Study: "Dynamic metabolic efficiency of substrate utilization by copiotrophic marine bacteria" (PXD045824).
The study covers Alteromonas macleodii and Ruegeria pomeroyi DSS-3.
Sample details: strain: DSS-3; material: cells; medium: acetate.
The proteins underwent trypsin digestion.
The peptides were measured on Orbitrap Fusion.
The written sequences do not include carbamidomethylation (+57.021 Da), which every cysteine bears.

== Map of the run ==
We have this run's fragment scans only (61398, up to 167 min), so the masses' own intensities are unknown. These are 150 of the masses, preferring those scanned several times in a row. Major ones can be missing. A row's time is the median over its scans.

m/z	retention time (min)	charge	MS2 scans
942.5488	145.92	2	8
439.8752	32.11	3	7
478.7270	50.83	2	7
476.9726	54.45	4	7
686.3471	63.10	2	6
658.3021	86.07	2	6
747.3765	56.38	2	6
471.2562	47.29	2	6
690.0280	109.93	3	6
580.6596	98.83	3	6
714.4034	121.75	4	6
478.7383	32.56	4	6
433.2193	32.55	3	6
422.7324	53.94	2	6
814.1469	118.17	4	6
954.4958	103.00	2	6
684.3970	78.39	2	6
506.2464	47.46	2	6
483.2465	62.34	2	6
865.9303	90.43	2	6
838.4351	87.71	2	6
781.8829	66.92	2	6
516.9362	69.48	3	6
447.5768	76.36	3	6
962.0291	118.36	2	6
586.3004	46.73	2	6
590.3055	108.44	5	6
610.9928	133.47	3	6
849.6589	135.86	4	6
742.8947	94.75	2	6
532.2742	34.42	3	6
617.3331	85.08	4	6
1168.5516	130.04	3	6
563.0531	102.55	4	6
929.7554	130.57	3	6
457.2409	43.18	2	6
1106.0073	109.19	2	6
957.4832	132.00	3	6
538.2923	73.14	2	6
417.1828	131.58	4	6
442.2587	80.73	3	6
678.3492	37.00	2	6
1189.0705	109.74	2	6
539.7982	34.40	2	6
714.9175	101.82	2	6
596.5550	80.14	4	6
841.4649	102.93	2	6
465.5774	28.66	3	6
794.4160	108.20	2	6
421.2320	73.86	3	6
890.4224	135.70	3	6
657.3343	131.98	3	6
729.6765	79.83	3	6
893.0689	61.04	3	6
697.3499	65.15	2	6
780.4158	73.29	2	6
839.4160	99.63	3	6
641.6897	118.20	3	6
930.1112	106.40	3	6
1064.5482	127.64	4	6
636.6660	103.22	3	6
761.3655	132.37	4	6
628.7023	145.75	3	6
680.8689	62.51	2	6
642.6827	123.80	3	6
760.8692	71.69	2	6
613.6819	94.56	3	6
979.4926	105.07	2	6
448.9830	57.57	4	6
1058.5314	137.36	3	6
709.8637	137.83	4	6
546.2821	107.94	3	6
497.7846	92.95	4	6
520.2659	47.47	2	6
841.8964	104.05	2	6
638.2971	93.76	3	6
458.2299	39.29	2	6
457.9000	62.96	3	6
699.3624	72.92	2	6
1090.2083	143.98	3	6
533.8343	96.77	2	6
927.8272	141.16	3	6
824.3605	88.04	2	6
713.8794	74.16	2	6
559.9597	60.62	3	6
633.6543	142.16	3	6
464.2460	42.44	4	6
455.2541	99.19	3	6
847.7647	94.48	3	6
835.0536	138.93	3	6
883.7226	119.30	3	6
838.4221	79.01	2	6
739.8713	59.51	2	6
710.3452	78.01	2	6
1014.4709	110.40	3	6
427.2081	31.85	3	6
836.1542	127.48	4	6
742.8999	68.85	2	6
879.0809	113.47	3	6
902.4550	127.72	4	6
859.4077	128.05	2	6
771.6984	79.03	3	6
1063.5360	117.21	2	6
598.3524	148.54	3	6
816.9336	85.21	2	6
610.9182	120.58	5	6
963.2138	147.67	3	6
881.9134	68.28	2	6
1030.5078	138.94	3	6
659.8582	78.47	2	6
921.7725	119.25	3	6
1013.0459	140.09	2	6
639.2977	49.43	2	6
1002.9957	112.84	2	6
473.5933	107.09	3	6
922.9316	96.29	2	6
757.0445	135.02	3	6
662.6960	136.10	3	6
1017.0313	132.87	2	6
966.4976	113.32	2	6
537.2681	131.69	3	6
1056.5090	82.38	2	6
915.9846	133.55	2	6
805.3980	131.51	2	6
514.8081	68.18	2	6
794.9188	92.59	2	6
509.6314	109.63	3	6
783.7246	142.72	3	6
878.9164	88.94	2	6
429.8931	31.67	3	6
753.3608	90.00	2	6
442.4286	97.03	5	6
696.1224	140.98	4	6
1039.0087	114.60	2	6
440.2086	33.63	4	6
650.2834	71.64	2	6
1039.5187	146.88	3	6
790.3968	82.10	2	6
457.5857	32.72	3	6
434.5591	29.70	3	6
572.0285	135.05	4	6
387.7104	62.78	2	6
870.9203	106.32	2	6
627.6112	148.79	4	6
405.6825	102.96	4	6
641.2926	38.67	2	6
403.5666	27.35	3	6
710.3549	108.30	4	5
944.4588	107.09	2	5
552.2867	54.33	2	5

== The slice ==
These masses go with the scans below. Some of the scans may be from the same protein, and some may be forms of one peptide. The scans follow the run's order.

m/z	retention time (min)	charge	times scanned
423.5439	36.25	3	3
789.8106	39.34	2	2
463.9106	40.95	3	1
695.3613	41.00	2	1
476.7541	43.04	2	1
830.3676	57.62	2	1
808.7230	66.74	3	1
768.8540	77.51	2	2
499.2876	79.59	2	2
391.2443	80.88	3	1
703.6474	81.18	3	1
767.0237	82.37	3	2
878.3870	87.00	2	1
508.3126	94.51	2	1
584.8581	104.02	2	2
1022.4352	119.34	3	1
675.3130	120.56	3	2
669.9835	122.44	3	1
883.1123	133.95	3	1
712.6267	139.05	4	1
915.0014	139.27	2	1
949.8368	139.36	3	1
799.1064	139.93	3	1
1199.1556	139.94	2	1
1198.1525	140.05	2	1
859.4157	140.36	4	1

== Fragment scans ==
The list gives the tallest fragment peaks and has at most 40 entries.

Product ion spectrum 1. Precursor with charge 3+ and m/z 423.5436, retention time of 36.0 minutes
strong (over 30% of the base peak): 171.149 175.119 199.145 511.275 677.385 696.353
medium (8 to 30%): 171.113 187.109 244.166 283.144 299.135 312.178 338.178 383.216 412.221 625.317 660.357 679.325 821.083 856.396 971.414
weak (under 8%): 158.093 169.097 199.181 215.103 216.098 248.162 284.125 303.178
Ion assignments:
- y1 +R, 175.119
- y2 +H, 312.178
- y3 +A, 383.216
- y5 +GA, 511.275
- y6 +N, 625.317
- y7 +A, 696.353
- y9 +DC, 971.414
- b2 +VV, 199.145
- y1-NH3, 158.093
- y7-NH3, 679.325
- a2, 171.149
- internal-VD-CO, 187.109
- internal-VD, 215.103
Assignment: VVVDCANGAAHR
Certainty: 0.99
Source protein: Phosphoglucosamine mutase (glmM, Q5LTP9)

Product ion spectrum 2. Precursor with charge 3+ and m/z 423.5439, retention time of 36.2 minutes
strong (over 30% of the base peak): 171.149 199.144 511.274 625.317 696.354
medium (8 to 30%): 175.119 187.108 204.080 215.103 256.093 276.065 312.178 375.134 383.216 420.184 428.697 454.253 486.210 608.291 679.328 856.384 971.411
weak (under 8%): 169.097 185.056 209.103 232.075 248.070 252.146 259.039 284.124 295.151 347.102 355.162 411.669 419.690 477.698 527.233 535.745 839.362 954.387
Same precursor as scan 1 and at about the same time. The peaks in common include scan 1's b2, y1, y2, y3, y5, y6, y7 and y9.
Ion assignments:
- y1 +R, 175.119
- y2 +H, 312.178
- y3 +A, 383.216
- y4 +A, 454.253
- y5 +G, 511.274
- y6 +N, 625.317
- y7 +A, 696.354
- y8 +C, 856.384
- y8++, 428.697
- y9 +D, 971.411
- y9++, 486.210
- y10++ +V, 535.745
- b2 +VV, 199.144
- y2-NH3, 295.151
- y6-NH3, 608.291
- y7-NH3, 679.328
- y8-NH3, 839.362
- y8-NH3++, 420.184
- y9-NH3, 954.387
- y9-NH3++, 477.698
- y10-NH3++, 527.233
- a2, 171.149
- internal-VD-CO, 187.108
- internal-CA-CO, 204.080
- internal-AH, 209.103
- internal-VD, 215.103
- internal-CA, 232.075
- internal-DC-CO, 248.070
- internal-DC, 276.065
- internal-DCA, 347.102
- internal-VDC, 375.134
Assignment: VVVDCANGAAHR
Certainty: 0.99
Source protein: Phosphoglucosamine mutase (glmM, Q5LTP9)

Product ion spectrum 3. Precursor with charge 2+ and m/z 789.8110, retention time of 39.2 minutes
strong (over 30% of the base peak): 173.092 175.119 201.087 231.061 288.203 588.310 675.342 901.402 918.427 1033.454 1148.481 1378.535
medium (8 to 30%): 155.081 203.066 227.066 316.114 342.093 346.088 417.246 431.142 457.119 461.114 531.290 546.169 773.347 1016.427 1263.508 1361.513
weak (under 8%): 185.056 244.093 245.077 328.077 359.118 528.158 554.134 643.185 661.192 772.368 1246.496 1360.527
Ion assignments:
- y1 +R, 175.119
- y2 +L, 288.203
- y3 +E, 417.246
- y4 +N, 531.290
- y5 +G, 588.310
- y6 +S, 675.342
- y8 +QD, 918.427
- y9 +D, 1033.454
- y10 +D, 1148.481
- y11 +D, 1263.508
- y12 +D, 1378.535
- b2 +AE, 201.087
- b3 +D, 316.114
- b4 +D, 431.142
- b5 +D, 546.169
- b6 +D, 661.192
- y7-NH3, 773.347
- y8-NH3, 901.402
- y9-NH3, 1016.427
- y12-H2O, 1360.527
- y12-NH3, 1361.513
- b5-H2O, 528.158
- b6-H2O, 643.185
- a2, 173.092
- internal-DS-H2O, 185.056
- internal-DS, 203.066
- internal-ED-H2O, 227.066
- internal-DD, 231.061
- internal-DQ, 244.093
- internal-ED, 245.077
- internal-DDD, 346.088
- internal-DDQ, 359.118
- internal-DDDD, 461.114
Assignment: AEDDDDQDSGNELR
Certainty: 0.99
Source protein: DNA-binding protein HU, putative (SPO2612, Q5LQ84)

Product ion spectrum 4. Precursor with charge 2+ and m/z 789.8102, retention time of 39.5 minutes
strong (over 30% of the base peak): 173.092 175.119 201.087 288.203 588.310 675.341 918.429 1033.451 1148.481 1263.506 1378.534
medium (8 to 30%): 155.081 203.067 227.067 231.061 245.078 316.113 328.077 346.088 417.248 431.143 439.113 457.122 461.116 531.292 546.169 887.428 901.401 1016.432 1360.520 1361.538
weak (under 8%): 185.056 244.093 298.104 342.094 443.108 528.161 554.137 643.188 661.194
Same precursor as scan 3 and at about the same time. The peaks in common include that scan's y4, y5, y6, y8, y9, y10, y11 and y12.
Ion assignments:
- y1 +R, 175.119
- y2 +L, 288.203
- y3 +E, 417.248
- y4 +N, 531.292
- y5 +G, 588.310
- y6 +S, 675.341
- y8 +QD, 918.429
- y9 +D, 1033.451
- y10 +D, 1148.481
- y11 +D, 1263.506
- y12 +D, 1378.534
- b2 +AE, 201.087
- b3 +D, 316.113
- b4 +D, 431.143
- b5 +D, 546.169
- b6 +D, 661.194
- y8-NH3, 901.401
- y9-NH3, 1016.432
- y12-H2O, 1360.520
- b3-H2O, 298.104
- b5-H2O, 528.161
- b6-H2O, 643.188
- a2, 173.092
- internal-DS-H2O, 185.056
- internal-DS, 203.067
- internal-ED-H2O, 227.067
- internal-DD, 231.061
- internal-DQ, 244.093
- internal-ED, 245.078
- internal-DDD, 346.088
- internal-DDDD, 461.116
Assignment: AEDDDDQDSGNELR
Certainty: 0.99
Source protein: DNA-binding protein HU, putative (SPO2612, Q5LQ84)

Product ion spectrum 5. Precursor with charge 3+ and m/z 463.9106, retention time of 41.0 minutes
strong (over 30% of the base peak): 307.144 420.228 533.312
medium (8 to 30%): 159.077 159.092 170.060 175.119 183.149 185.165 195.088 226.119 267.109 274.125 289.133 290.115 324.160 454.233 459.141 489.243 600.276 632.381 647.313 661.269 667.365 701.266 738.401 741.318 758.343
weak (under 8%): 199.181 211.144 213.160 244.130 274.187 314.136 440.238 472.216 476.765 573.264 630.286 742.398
Ion assignments:
- y2 +CK, 307.144
- y3 +I, 420.228
- y4 +I, 533.312
- y5 +V, 632.381
- b2 +SA, 159.077
- b6, 573.264
- b7 +G, 630.286
- b8 +Q, 758.343
- y2-H2O, 289.133
- y2-NH3, 290.115
- b8-NH3, 741.318
- internal-VI-CO, 185.165
- internal-VI, 213.160
- internal-DK, 244.130
- internal-IC, 274.125
Assignment: SADKGNGQVIICK
Certainty: 0.99
Source protein: DNA-binding protein HU, putative (SPO2612, Q5LQ84)

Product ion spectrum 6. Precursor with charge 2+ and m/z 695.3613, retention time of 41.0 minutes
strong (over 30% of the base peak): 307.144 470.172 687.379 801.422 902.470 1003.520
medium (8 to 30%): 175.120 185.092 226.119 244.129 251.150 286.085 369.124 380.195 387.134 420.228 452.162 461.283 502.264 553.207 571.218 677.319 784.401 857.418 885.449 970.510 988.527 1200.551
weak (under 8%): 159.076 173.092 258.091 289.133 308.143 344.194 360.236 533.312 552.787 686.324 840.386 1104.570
The same neutral mass as scan 5, at another charge and at about the same time. Shared peaks include that scan's b2, y2, y3 and y4.
Ion assignments:
- y2 +CK, 307.144
- y3 +I, 420.228
- y4 +I, 533.312
- y9, 988.527
- b2 +SA, 159.076
- b9, 857.418
- b10 +I, 970.510
- y2-H2O, 289.133
- b9-NH3, 840.386
Assignment: SADKGNGQVIICK
Certainty: 0.90
Source protein: DNA-binding protein HU, putative (SPO2612, Q5LQ84)

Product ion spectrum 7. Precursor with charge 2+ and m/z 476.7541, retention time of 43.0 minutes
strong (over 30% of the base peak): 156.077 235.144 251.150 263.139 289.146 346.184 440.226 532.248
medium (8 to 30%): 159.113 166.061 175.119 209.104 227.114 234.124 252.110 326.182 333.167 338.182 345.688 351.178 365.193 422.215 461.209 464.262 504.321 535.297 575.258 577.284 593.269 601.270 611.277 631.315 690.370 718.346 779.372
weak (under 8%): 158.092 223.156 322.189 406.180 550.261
Ion assignments: no ion series assigned
Assignment: unassigned
Several fragments fit a peptide of similar m/z: IHADSSVSVADNGR, charge 3, m/z 476.57; its peaks: y1 175.119, b2 251.150, b3 322.189, y3 346.184, y4 461.209, y5 532.248, b6 611.277, y6 631.315, y7 718.346

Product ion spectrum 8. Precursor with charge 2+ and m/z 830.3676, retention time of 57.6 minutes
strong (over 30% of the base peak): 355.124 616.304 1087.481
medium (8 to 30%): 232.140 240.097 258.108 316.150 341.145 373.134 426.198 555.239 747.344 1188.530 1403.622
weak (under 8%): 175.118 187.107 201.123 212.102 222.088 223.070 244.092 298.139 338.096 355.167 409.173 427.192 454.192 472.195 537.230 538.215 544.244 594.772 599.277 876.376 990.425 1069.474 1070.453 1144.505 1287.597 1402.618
Ion assignments:
- y1 +R, 175.118
- y2 +G, 232.140
- y6, 616.304
- y7 +M, 747.344
- y8 +E, 876.376
- y9 +N, 990.425
- y10 +P, 1087.481
- y10++, 544.244
- y11 +T, 1188.530
- y11++, 594.772
- y12 +V, 1287.597
- y13 +D, 1402.618
- b2 +EQ, 258.108
- b3 +D, 373.134
- y6-NH3, 599.277
- y10-H2O, 1069.474
- y10-NH3, 1070.453
- b2-H2O, 240.097
- b3-H2O, 355.124
- b4-H2O, 454.192
- b5-H2O, 555.239
- internal-VT, 201.123
- internal-PN, 212.102
- internal-QD, 244.092
- internal-DVT-H2O, 298.139
- internal-DVT, 316.150
- internal-PNE, 341.145
- y13 13C, 1403.622
Assignment: EQDVTPNEMPGTEGR
Certainty: 0.99
Source protein: Cupin type-2 domain-containing protein (SPO0876, Q5LV26)

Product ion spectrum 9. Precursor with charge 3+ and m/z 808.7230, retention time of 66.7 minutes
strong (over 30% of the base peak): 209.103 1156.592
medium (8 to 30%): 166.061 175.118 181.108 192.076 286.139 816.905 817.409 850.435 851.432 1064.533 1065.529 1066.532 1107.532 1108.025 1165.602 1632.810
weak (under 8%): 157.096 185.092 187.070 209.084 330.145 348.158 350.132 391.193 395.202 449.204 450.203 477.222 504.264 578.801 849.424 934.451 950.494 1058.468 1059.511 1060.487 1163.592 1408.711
Ion assignments:
- y1 +R, 175.118
- y3 +TD, 391.193
- y10, 1156.592
- y10++, 578.801
- y15, 1632.810
- y15++, 816.905
- y20++, 1107.532
- b2 +AH, 209.103
- a2, 181.108
- internal-PS-CO, 157.096
- internal-PS, 185.092
- internal-PQGGH, 477.222
- y15++ 13C, 817.409
- y20++ 13C, 1108.025
Assignment: AHPSYYAPQGGHPGQEQLLTDR via the M+2 peak
Certainty: 0.60
Source protein: Cupin type-2 domain-containing protein (SPO0876, Q5LV26), if the peptide is right

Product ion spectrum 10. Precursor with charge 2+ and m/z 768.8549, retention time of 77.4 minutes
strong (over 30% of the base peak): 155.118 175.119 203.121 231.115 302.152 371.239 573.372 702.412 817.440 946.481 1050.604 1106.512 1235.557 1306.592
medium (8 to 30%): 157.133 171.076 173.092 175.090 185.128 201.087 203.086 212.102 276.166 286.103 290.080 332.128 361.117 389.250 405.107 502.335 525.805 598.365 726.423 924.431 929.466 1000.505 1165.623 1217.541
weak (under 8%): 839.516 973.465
Ion assignments:
- y1 +R, 175.119
- y2 +T, 276.166
- y3 +L, 389.250
- y4 +L, 502.335
- y5 +A, 573.372
- y6 +E, 702.412
- y7 +D, 817.440
- y8 +E, 946.481
- y9 +C, 1106.512
- y10 +E, 1235.557
- y11 +A, 1306.592
- b2 +VM, 231.115
- b3 +A, 302.152
- y3-H2O, 371.239
- y10-H2O, 1217.541
- a2, 203.121
- internal-AE-CO, 173.092
- internal-MA-CO, 175.090
- internal-AE, 201.087
- internal-MA, 203.086
- internal-EC, 290.080
- internal-MAE, 332.128
- internal-AEC, 361.117
- internal-CED, 405.107
Assignment: VMAECEDEALLTR
Certainty: 0.99
Source protein: Phosphoglucosamine mutase (glmM, Q5LTP9)
Apparently also in the isolation window: LASTDPNLQNIPVR, charge 2, m/z 769.42; its peaks: b2 185.128, y5 598.365, y6 726.423, y9 1050.604, y10 1165.623

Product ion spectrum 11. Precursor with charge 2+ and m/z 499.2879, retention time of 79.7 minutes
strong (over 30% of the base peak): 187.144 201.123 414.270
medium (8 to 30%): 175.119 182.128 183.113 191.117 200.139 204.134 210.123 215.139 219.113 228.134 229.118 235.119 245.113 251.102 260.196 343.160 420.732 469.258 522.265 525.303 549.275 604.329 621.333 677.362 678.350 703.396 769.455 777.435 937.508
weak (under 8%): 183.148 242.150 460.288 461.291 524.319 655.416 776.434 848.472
Ion assignments:
- y2 +GK, 204.134
- y4 +PL, 414.270
- y6 +LQ, 655.416
- y7 +N, 769.455
- b2 +DL, 229.118
- b3 +N, 343.160
- y5-NH3, 525.303
- b7-H2O, 776.434
- a2, 201.123
Assignment: DLNLQPLGK
Certainty: 0.99
Source protein: DNA-binding protein HU, putative (SPO2612, Q5LQ84)

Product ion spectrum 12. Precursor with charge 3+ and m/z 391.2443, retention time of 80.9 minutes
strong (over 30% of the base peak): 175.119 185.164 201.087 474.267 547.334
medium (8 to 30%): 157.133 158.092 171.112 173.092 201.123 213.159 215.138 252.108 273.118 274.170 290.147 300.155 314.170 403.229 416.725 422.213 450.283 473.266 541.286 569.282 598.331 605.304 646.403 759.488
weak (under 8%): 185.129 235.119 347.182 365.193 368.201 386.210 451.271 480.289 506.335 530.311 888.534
Ion assignments:
- y1 +R, 175.119
- y3 +FK, 450.283
- y4 +P, 547.334
- y4++, 274.170
- y5 +V, 646.403
- y6 +I, 759.488
- y7 +E, 888.534
- y8++ +A, 480.289
- b2 +LV, 213.159
- y1-NH3, 158.092
- y4-NH3, 530.311
- a2, 185.164
- internal-VA, 171.112
- internal-AE-CO, 173.092
- internal-AE, 201.087
- internal-VAE, 300.155
- internal-AEI, 314.170
Assignment: LVAEIVPFKR
Certainty: 0.99
Source protein: RNA pyrophosphohydrolase (rppH, Q5LMH8)
Apparently also in the isolation window: HNIGFMALDR, charge 3, m/z 391.87; its peaks: b2 252.108, y2 290.147, b3 365.193, y3 403.229, b4 422.213, y4 474.267, b5 569.282, y5 605.304

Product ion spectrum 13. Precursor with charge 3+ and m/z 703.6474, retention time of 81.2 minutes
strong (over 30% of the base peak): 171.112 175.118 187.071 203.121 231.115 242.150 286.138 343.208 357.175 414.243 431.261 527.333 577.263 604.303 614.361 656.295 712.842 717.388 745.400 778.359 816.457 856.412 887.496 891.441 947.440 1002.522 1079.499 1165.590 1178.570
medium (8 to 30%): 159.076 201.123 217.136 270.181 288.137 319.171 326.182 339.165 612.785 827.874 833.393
Ion assignments:
- y4, 431.261
- y8, 833.393
- y9 +N, 947.440
- b2 +AD, 187.071
- b4 +LG, 357.175
- y11-H3PO4++, 577.263
- y12-H3PO4++, 612.785
- y13-H3PO4++, 656.295
- y14-H3PO4++, 712.842
- y15-H3PO4++, 778.359
- y17-H3PO4++, 856.412
- b4-H2O, 339.165
- b12-H3PO4, 1178.570
- a2, 159.076
- internal-LGV, 270.181
- internal-DLG, 286.138
- internal-GVM, 288.137
Assignment: ADLGVMISAS(ph)HNSAEDNGIK
Certainty: 0.95
Source protein: Phosphoglucosamine mutase (glmM, Q5LTP9)

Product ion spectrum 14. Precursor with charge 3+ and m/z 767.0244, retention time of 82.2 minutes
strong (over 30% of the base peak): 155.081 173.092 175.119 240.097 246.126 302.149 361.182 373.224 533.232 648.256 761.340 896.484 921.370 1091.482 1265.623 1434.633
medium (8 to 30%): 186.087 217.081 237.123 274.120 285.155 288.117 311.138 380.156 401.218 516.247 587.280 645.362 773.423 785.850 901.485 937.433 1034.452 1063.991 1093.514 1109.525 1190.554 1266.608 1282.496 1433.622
Ion assignments:
- y1 +R, 175.119
- y3 +AD, 361.182
- y5 +GD, 533.232
- y6 +D, 648.256
- y7 +L, 761.340
- y8 +C, 921.370
- y9 +I, 1034.452
- y10 +G, 1091.482
- y11 +V, 1190.554
- y14 +GAD, 1433.622
- y15++ +H, 785.850
- y21++, 1063.991
- b2 +TA, 173.092
- b12, 1109.525
- b14 +VG, 1265.623
- b2-H2O, 155.081
- internal-SE, 217.081
- internal-IC-CO, 246.126
- internal-IC, 274.120
- internal-ASE, 288.117
- y14 13C, 1434.633
Assignment: TASEAVVAHGADVGICLDGDADR
Certainty: 0.99
Source protein: Phosphoglucosamine mutase (glmM, Q5LTP9)

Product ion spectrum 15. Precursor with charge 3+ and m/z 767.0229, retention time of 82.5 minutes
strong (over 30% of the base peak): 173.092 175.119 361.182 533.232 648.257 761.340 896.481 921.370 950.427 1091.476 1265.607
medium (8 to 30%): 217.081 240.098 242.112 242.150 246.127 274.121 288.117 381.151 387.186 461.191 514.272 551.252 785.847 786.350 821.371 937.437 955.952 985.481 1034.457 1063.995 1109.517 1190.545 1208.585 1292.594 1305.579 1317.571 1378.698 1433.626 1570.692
The same precursor as scan 14 and at about the same time. The peaks in common include scan 14's y7, y8, y9, y10, y11, y14, y15++ and y21++.
Ion assignments:
- y1 +R, 175.119
- y3 +AD, 361.182
- y5 +GD, 533.232
- y6 +D, 648.257
- y7 +L, 761.340
- y8 +C, 921.370
- y8++, 461.191
- y9 +I, 1034.457
- y10 +G, 1091.476
- y11 +V, 1190.545
- y12 +D, 1305.579
- y14 +GA, 1433.626
- y15 +H, 1570.692
- y15++, 785.847
- y16++ +A, 821.371
- y19++ +AVV, 955.952
- y21++ +SE, 1063.995
- b2 +TA, 173.092
- b12, 1109.517
- b13 +V, 1208.585
- b14 +G, 1265.607
- b15 +I, 1378.698
- b3-H2O, 242.112
- internal-SE, 217.081
- internal-IC-CO, 246.127
- internal-IC, 274.121
- internal-ASE, 288.117
- internal-HGAD, 381.151
- internal-SEAV, 387.186
- y15++ 13C, 786.350
Assignment: TASEAVVAHGADVGICLDGDADR
Certainty: 0.99
Source protein: Phosphoglucosamine mutase (glmM, Q5LTP9)

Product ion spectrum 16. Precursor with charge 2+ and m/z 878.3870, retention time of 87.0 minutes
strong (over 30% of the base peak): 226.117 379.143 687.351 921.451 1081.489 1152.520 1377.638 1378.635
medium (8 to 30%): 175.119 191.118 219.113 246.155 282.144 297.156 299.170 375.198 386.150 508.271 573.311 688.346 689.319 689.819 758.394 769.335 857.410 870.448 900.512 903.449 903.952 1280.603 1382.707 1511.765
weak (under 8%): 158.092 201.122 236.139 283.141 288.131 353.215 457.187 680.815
Ion assignments:
- y1 +R, 175.119
- y5, 573.311
- y7 +GG, 687.351
- y8 +A, 758.394
- y9 +Y, 921.451
- y10 +C, 1081.489
- y11 +A, 1152.520
- y13 +PQ, 1377.638
- y13++, 689.319
- y14++ +C, 769.335
- b2 +AF, 219.113
- b3 +C, 379.143
- y1-NH3, 158.092
- y13-NH3++, 680.815
- a2, 191.118
- internal-PQ, 226.117
- internal-AGGP, 283.141
- internal-PQA, 297.156
- internal-CPQ, 386.150
- internal-CPQA, 457.187
- y13++ 13C, 689.819
- y13 13C, 1378.635
Assignment: AFCPQACYAGGPGPFR
Certainty: 0.99
Source protein: Cupin type-2 domain-containing protein (SPO0876, Q5LV26)
Apparently also in the isolation window: RGSAPVSSDILALDEAR, charge 2, m/z 878.96; its peaks: y2 246.155, y3 375.198, b9 857.410, y8 900.512, b15 1511.765

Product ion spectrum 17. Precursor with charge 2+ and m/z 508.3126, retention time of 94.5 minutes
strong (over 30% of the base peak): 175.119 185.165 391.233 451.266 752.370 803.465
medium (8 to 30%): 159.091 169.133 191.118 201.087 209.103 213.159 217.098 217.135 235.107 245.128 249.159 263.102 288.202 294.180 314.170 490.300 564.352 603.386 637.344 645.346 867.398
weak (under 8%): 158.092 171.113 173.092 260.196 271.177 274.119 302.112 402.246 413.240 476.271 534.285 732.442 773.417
Against scan 12, this peptide measures about 156.10 Da lighter. Shared peaks include scan 12's b2. Moved by the same mass: that scan's y3 to 294.180 (y2 here), y4 to 391.233 (y3 here), y5 to 490.300 (y4 here), y6 to 603.386 (y5 here).
Ion assignments:
- y2 +FK, 294.180
- y3 +P, 391.233
- y4 +V, 490.300
- y5 +I, 603.386
- y7 +AE, 803.465
- b2 +LV, 213.159
- b4 +AE, 413.240
- a2, 185.165
- internal-AEI, 314.170
Assignment: LVAEIVPFK
Certainty: 0.99
Source protein: RNA pyrophosphohydrolase (rppH, Q5LMH8)
Apparently also in the isolation window: FDDWYLR, charge 2, m/z 507.74; its peaks: y1 175.119, b2 263.102, y2 288.202, y3 451.266, y4 637.344, y5 752.370, y6 867.398

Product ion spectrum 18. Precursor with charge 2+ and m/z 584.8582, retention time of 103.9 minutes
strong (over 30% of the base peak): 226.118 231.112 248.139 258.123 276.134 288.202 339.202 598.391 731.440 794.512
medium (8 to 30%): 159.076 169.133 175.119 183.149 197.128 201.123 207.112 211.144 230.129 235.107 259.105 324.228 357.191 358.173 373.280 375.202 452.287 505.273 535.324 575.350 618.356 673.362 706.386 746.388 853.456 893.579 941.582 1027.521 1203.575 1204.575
Ion assignments:
- y3 +LLK, 373.280
- y5 +PQ, 598.391
- y7 +PV, 794.512
- y8 +V, 893.579
- b2 +QF, 276.134
- b3 +V, 375.202
- b2-H2O, 258.123
- b2-NH3, 259.105
- b3-H2O, 357.191
- b3-NH3, 358.173
- a2, 248.139
- internal-PQL, 339.202
- internal-PQLL, 452.287
- internal-PVPQL, 535.324
Assignment: QFVPVPQLLK
Certainty: 0.90
Source protein: Phosphoglucosamine mutase (glmM, Q5LTP9)

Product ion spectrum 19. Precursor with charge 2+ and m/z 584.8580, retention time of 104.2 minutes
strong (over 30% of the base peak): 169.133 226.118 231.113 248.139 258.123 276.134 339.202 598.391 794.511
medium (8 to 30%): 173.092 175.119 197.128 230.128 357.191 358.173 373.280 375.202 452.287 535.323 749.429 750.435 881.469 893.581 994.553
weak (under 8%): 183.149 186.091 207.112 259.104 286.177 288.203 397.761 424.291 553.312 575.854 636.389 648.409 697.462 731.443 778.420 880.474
Same precursor as scan 18 and at about the same time. The peaks in common include that scan's b2, b3, y3, y5, y7 and y8.
Ion assignments:
- y3 +LLK, 373.280
- y5 +PQ, 598.391
- y6 +V, 697.462
- y7 +P, 794.511
- y7++, 397.761
- y8 +V, 893.581
- b2 +QF, 276.134
- b3 +V, 375.202
- b2-H2O, 258.123
- b2-NH3, 259.104
- b3-H2O, 357.191
- b3-NH3, 358.173
- b5-H2O, 553.312
- b7-H2O, 778.420
- a2, 248.139
- precursor-H2O++, 575.854
- internal-VP-CO, 169.133
- internal-VP, 197.128
- internal-PQ, 226.118
- internal-PQL, 339.202
- internal-PQLL, 452.287
- internal-PVPQL, 535.323
- internal-PVPQLL, 648.409
Assignment: QFVPVPQLLK
Certainty: 0.99
Source protein: Phosphoglucosamine mutase (glmM, Q5LTP9)

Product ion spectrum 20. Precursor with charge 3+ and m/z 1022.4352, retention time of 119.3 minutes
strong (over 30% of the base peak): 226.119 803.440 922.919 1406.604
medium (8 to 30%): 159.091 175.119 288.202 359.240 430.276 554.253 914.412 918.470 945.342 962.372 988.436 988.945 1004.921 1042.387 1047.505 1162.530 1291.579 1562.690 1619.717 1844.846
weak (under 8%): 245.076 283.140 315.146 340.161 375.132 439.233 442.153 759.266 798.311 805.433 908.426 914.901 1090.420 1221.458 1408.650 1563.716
Ion assignments:
- y1 +R, 175.119
- y2 +L, 288.202
- y3 +A, 359.240
- y4 +A, 430.276
- y7 +PFE, 803.440
- y8 +D, 918.470
- y9 +E, 1047.505
- y10 +D, 1162.530
- y11 +E, 1291.579
- y12 +D, 1406.604
- y14 +GV, 1562.690
- y15 +G, 1619.717
- y17 +PQ, 1844.846
- y17++, 922.919
- y18++ +M, 988.436
- b3 +MDQ, 375.132
- b8, 962.372
- b9 +Q, 1090.420
- b10 +M, 1221.458
- y17-NH3++, 914.412
- b7-NH3, 759.266
- b8-NH3, 945.342
- internal-PQ, 226.119
- internal-DE, 245.076
- internal-PQG, 283.140
- internal-WQ, 315.146
- internal-PQGG, 340.161
- internal-PQGGVD, 554.253
- imm. W, 159.091
- y18++ 13C, 988.945
Assignment: MDQNTDAWQMPQGGVDEDEDPFEAALR
Certainty: 0.99
Source protein: RNA pyrophosphohydrolase (rppH, Q5LMH8)

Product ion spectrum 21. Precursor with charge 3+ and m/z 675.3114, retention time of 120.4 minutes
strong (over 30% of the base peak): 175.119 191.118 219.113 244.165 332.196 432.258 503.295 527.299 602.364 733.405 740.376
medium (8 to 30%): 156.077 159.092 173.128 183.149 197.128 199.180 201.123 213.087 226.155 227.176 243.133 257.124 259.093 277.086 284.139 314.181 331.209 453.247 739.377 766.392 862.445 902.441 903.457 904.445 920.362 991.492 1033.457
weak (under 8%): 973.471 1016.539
Ion assignments:
- y1 +R, 175.119
- y3 +GV, 331.209
- y4 +T, 432.258
- y5 +A, 503.295
- y6 +V, 602.364
- y7 +M, 733.405
- y8 +E, 862.445
- y9 +E, 991.492
- b2 +LS, 201.123
- b8, 920.362
- b9 +I, 1033.457
- y3-NH3, 314.181
- y9-H2O, 973.471
- a2, 173.128
- internal-EI, 243.133
- internal-EE, 259.093
- internal-EM(ox), 277.086
Assignment: LSDQAEM(ox)EIEEMVATGVR
Certainty: 0.99
Source protein: Phosphoglucosamine mutase (glmM, Q5LTP9)

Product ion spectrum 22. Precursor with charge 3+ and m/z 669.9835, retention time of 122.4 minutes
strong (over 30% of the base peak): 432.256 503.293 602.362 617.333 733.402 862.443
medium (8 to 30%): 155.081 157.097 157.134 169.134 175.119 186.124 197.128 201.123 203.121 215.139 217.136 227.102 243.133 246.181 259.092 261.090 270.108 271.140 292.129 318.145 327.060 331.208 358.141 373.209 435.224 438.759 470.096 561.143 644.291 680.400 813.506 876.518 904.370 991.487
Relative to scan 21, the neutral mass is about 15.98 Da lighter. Recurring here: scan 21's y1, y3, y4, y5, y6, y7, y8 and y9. Shifted by that mass: that scan's b8 to 904.370.
Ion assignments:
- y1 +R, 175.119
- y3 +GV, 331.208
- y4 +T, 432.256
- y5 +A, 503.293
- y6 +V, 602.362
- y7 +M, 733.402
- y8 +E, 862.443
- y9 +E, 991.487
- b2 +LS, 201.123
- b6, 644.291
- b8 +ME, 904.370
- internal-GV, 157.097
- internal-EI-CO, 215.139
- internal-EI, 243.133
- internal-EE, 259.092
- internal-EM, 261.090
Assignment: LSDQAEMEIEEMVATGVR
Certainty: 0.99
Source protein: Phosphoglucosamine mutase (glmM, Q5LTP9)

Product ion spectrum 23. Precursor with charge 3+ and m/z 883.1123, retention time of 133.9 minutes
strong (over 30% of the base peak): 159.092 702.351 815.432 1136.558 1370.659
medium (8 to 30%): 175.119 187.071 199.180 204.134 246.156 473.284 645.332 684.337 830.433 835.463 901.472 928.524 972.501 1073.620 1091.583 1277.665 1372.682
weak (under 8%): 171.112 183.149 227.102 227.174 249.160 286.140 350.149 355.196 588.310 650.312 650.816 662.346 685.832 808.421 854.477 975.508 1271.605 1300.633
Ion assignments:
- y1 +R, 175.119
- y2 +A, 246.156
- y4 +NL, 473.284
- y5 +D, 588.310
- y6 +G, 645.332
- y7 +G, 702.351
- y8 +L, 815.432
- y9 +L, 928.524
- y10 +Y, 1091.583
- y11 +W, 1277.665
- b4, 355.196
- b10, 835.463
- b13 +EGD, 1136.558
- b15 +YA, 1370.659
- y7-H2O, 684.337
- internal-LG, 171.112
- internal-EG, 187.071
- internal-LL-CO, 199.180
- internal-LL, 227.174
- internal-WY, 350.149
- imm. W, 159.092
Assignment: VPGTPLAGAAEGDYAWYLLGGDNLAR
Certainty: 0.99
Source protein: Oligopeptide/dipeptide ABC transporter, permease protein (SPO1657, Q5LSV9)

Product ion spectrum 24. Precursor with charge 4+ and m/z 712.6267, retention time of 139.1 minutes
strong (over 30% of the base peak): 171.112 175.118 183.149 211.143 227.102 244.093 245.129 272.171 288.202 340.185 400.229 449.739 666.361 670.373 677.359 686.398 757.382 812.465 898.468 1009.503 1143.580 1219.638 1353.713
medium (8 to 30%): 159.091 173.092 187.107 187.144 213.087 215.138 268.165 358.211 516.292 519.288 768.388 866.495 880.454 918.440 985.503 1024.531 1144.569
Ion assignments:
- y1 +R, 175.118
- y4 +NIN, 516.292
- y6 +GL, 686.398
- y8 +PD, 898.468
- y8++, 449.739
- y9 +S, 985.503
- y11 +GT, 1143.580
- y13 +PI, 1353.713
- y13++, 677.359
- b2 +TA, 173.092
- y8-H2O, 880.454
- internal-GAD, 244.093
- internal-PIG, 268.165
- internal-PEI, 340.185
- internal-PEILWE, 768.388
- imm. W, 159.091
Assignment: TAPEILWELGADVVPIGTSPDGLNINR
Certainty: 0.90
Source protein: Phosphoglucosamine mutase (glmM, Q5LTP9)

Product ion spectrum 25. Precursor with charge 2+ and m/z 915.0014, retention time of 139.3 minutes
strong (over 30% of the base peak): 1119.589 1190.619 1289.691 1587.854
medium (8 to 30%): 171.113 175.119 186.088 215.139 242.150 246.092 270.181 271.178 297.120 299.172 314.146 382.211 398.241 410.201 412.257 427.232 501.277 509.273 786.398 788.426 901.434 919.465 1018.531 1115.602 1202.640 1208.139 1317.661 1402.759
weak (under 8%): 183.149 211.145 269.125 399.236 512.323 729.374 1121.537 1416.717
Ion assignments:
- y1 +R, 175.119
- y7, 788.426
- y8 +M, 919.465
- y9 +V, 1018.531
- y10 +T, 1119.589
- y11 +A, 1190.619
- y12 +V, 1289.691
- y13 +L, 1402.759
- y16 +GGA, 1587.854
- b2 +LQ, 242.150
- b3 +G, 299.172
- b5 +GA, 427.232
- y3-H2O, 399.236
- b5-NH3, 410.201
- a3, 271.178
- internal-VA, 171.113
- internal-QG, 186.088
- internal-QGGA, 314.146
- internal-NLGL, 398.241
Assignment: LQGGALVATVMSNLGLER
Certainty: 0.99
Source protein: Phosphoglucosamine mutase (glmM, Q5LTP9)

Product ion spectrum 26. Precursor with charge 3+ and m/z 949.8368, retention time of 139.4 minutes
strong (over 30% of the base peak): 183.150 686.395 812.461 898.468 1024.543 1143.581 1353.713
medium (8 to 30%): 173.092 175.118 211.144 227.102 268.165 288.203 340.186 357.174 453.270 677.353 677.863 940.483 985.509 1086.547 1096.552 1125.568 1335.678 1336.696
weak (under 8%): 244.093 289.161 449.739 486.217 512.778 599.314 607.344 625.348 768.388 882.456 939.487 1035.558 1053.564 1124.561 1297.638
Same neutral mass as scan 24, at another charge and at about the same time. Recurring here: scan 24's y1, y6, y8, y8++, y9, y11, y13 and y13++.
Ion assignments:
- y1 +R, 175.118
- y2 +N, 289.161
- y6, 686.395
- y8 +PD, 898.468
- y8++, 449.739
- y9 +S, 985.509
- y10 +T, 1086.547
- y11 +G, 1143.581
- y13 +PI, 1353.713
- y13++, 677.353
- b2 +TA, 173.092
- b6, 625.348
- b8 +WE, 940.483
- b9 +L, 1053.564
- y11-H2O, 1125.568
- y13-H2O, 1335.678
- y13-NH3, 1336.696
- b6-H2O, 607.344
- b9-H2O, 1035.558
- internal-PI-CO, 183.150
- internal-PI, 211.144
- internal-PE, 227.102
- internal-GAD, 244.093
- internal-PIG, 268.165
- internal-PEI, 340.186
- internal-LGAD, 357.174
- internal-PEIL, 453.270
- internal-PEILWE, 768.388
Assignment: TAPEILWELGADVVPIGTSPDGLNINR
Certainty: 0.90
Source protein: Phosphoglucosamine mutase (glmM, Q5LTP9)

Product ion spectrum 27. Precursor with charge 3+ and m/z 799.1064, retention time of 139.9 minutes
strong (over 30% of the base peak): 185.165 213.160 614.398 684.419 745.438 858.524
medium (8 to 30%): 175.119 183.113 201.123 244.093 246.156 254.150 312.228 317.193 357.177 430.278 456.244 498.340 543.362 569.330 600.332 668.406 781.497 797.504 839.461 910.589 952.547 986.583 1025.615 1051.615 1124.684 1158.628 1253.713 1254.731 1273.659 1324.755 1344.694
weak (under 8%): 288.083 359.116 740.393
Ion assignments:
- y1 +R, 175.119
- y2 +A, 246.156
- y3 +A, 317.193
- y4 +L, 430.278
- y5 +L, 543.362
- y6 +A, 614.398
- y7 +M, 745.438
- y8 +I, 858.524
- y9 +Q, 986.583
- y11 +GD, 1158.628
- y12 +D, 1273.659
- y13 +A, 1344.694
- b2 +VI, 213.160
- b3 +V, 312.228
- b9, 952.547
- b10 +V, 1051.615
- a2, 185.165
- internal-DQ, 244.093
- internal-DGD, 288.083
- internal-IDQ, 357.177
- internal-VIDQ, 456.244
Assignment: VIVIDQLGNVADGDQIMALLAAR
Certainty: 0.99
Source protein: Phosphoglucosamine mutase (glmM, Q5LTP9)
Apparently also in the isolation window: LSAAEVDLIWPLLR, charge 2, m/z 798.46; its peaks: b2 201.123, y4 498.340, y5 684.419, y6 797.504, y7 910.589, y8 1025.615, y9 1124.684, y11 1324.755

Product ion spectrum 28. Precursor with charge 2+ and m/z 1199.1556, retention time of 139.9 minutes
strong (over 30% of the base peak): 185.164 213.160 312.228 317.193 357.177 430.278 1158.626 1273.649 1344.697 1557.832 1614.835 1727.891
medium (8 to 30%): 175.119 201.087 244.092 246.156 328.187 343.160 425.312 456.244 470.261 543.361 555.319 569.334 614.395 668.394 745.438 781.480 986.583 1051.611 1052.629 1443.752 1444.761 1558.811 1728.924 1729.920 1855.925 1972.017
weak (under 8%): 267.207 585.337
Ion assignments:
- y1 +R, 175.119
- y2 +A, 246.156
- y3 +A, 317.193
- y4 +L, 430.278
- y5 +L, 543.361
- y6 +A, 614.395
- y7 +M, 745.438
- y9 +QI, 986.583
- y11 +GD, 1158.626
- y12 +D, 1273.649
- y13 +A, 1344.697
- y14 +V, 1443.752
- y16 +GN, 1614.835
- y17 +L, 1727.891
- b2 +VI, 213.160
- b3 +V, 312.228
- b4 +I, 425.312
- b6 +DQ, 668.394
- b7 +L, 781.480
- b10 +GNV, 1051.611
- a2, 185.164
- internal-DQ, 244.092
- internal-VID, 328.187
- internal-VADG, 343.160
- internal-IDQ, 357.177
- internal-VIDQ, 456.244
- internal-IDQL, 470.261
- y14 13C, 1444.761
Assignment: VIVIDQLGNVADGDQIMALLAAR via the M+2 peak
Certainty: 0.99
Source protein: Phosphoglucosamine mutase (glmM, Q5LTP9)

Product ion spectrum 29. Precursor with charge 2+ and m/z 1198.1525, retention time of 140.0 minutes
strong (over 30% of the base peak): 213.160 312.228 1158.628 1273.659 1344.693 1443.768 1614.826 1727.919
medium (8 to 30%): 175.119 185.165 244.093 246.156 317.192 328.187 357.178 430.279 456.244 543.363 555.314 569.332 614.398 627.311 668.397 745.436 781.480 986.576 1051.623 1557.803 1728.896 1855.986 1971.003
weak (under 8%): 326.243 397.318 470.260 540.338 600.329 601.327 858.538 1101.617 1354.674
Same neutral mass as scan 27, at another charge and at about the same time. The peaks in common include scan 27's y5, y6, y7, y8, y9, y11, y12 and y13.
Ion assignments:
- y1 +R, 175.119
- y2 +A, 246.156
- y3 +A, 317.192
- y4 +L, 430.279
- y5 +L, 543.363
- y6 +A, 614.398
- y7 +M, 745.436
- y8 +I, 858.538
- y9 +Q, 986.576
- y10 +D, 1101.617
- y11 +G, 1158.628
- y12 +D, 1273.659
- y13 +A, 1344.693
- y14 +V, 1443.768
- y15 +N, 1557.803
- y16 +G, 1614.826
- y17 +L, 1727.919
- y18 +Q, 1855.986
- y19 +D, 1971.003
- b2 +VI, 213.160
- b3 +V, 312.228
- b5 +ID, 540.338
- b6 +Q, 668.397
- b7 +L, 781.480
- b10 +GNV, 1051.623
- a2, 185.165
- internal-DQ, 244.093
- internal-IVI, 326.243
- internal-VID, 328.187
- internal-IDQ, 357.178
- internal-VIDQ, 456.244
- internal-IDQL, 470.260
Assignment: VIVIDQLGNVADGDQIMALLAAR
Certainty: 0.99
Source protein: Phosphoglucosamine mutase (glmM, Q5LTP9)

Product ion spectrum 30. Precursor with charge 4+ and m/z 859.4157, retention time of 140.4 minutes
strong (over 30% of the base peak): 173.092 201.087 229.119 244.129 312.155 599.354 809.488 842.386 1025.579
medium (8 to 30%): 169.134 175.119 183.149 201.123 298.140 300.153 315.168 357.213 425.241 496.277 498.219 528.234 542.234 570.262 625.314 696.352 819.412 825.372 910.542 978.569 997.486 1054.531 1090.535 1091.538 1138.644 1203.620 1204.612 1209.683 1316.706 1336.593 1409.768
Ion assignments:
- y1 +R, 175.119
- y5, 599.354
- y7 +PL, 809.488
- y8 +T, 910.542
- y9 +D, 1025.579
- y10 +L, 1138.644
- y11 +A, 1209.683
- y13 +AE, 1409.768
- b2 +TA, 173.092
- b3 +A, 244.129
- b4 +A, 315.168
- b9, 842.386
- internal-EA, 201.087
- internal-DI-CO, 201.123
- internal-DI, 229.119
- internal-AEP, 298.140
- internal-DIA, 300.153
- internal-PVD, 312.155
- internal-PVDI, 425.241
- internal-PVDIA, 496.277
- internal-PAEAE, 498.219
- internal-PTEAE, 528.234
Assignment: TAAAPTEAEPAEAEMMPVDIAEALDTPLPEVVR
Certainty: 0.90
Source protein: DNA-binding protein HU, putative (SPO2612, Q5LQ84)

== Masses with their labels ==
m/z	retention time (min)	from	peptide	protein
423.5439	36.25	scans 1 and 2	VVVDCANGAAHR	glmM
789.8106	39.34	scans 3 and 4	AEDDDDQDSGNELR	DNA-binding protein HU, putative (Q5LQ84)
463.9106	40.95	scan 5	SADKGNGQVIICK	DNA-binding protein HU, putative (Q5LQ84)
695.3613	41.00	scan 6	SADKGNGQVIICK	DNA-binding protein HU, putative (Q5LQ84)
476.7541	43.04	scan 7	unknown	-
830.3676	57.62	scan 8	EQDVTPNEMPGTEGR	Cupin type-2 domain-containing protein (Q5LV26)
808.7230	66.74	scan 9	AHPSYYAPQGGHPGQEQLLTDR via the M+2 peak (uncertain)	Cupin type-2 domain-containing protein (Q5LV26), if the peptide is right
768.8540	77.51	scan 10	VMAECEDEALLTR	glmM
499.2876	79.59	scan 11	DLNLQPLGK	DNA-binding protein HU, putative (Q5LQ84)
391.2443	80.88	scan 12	LVAEIVPFKR	rppH
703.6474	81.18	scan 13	ADLGVMISAS(ph)HNSAEDNGIK	glmM
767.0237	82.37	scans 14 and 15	TASEAVVAHGADVGICLDGDADR	glmM
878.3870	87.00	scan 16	AFCPQACYAGGPGPFR	Cupin type-2 domain-containing protein (Q5LV26)
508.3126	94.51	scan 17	LVAEIVPFK	rppH
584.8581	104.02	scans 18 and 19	QFVPVPQLLK	glmM
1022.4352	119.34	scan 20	MDQNTDAWQMPQGGVDEDEDPFEAALR	rppH
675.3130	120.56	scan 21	LSDQAEM(ox)EIEEMVATGVR	glmM
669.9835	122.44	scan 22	LSDQAEMEIEEMVATGVR	glmM
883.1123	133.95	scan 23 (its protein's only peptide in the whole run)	VPGTPLAGAAEGDYAWYLLGGDNLAR	Oligopeptide/dipeptide ABC transporter, permease protein (Q5LSV9) (rests on one peptide)
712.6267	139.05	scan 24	TAPEILWELGADVVPIGTSPDGLNINR	glmM
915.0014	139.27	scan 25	LQGGALVATVMSNLGLER	glmM
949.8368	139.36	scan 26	TAPEILWELGADVVPIGTSPDGLNINR	glmM
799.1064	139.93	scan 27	VIVIDQLGNVADGDQIMALLAAR	glmM
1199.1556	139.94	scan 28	VIVIDQLGNVADGDQIMALLAAR via the M+2 peak	glmM
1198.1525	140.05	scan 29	VIVIDQLGNVADGDQIMALLAAR	glmM
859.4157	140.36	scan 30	TAAAPTEAEPAEAEMMPVDIAEALDTPLPEVVR	DNA-binding protein HU, putative (Q5LQ84)

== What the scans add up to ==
- Scans 1, 2, 10, 13, 14, 15, 18, 19, 21, 22, 24, 25, 26, 27, 28 and 29: 9 peptides of Phosphoglucosamine mutase (glmM, Q5LTP9). These scans cover residues 93-112, 121-138, 177-215, 224-269, 276-293, 366-375 and 421-433 of its 448 residues.
- Scans 3, 4, 5, 6, 11 and 30: 4 peptides of DNA-binding protein HU, putative (SPO2612, Q5LQ84). These scans cover residues 29-75, 114-122 and 128-140 of its 164 residues.
- Scans 8 and 16: 2 peptides of Cupin type-2 domain-containing protein (SPO0876, Q5LV26). These scans cover residues 161-175 and 244-259 of its 275 residues. Scan 9 may belong here too.
- Scans 12, 17 and 20: 3 peptides of RNA pyrophosphohydrolase (rppH, Q5LMH8). These scans cover residues 32-58 and 137-146 of its 161 residues.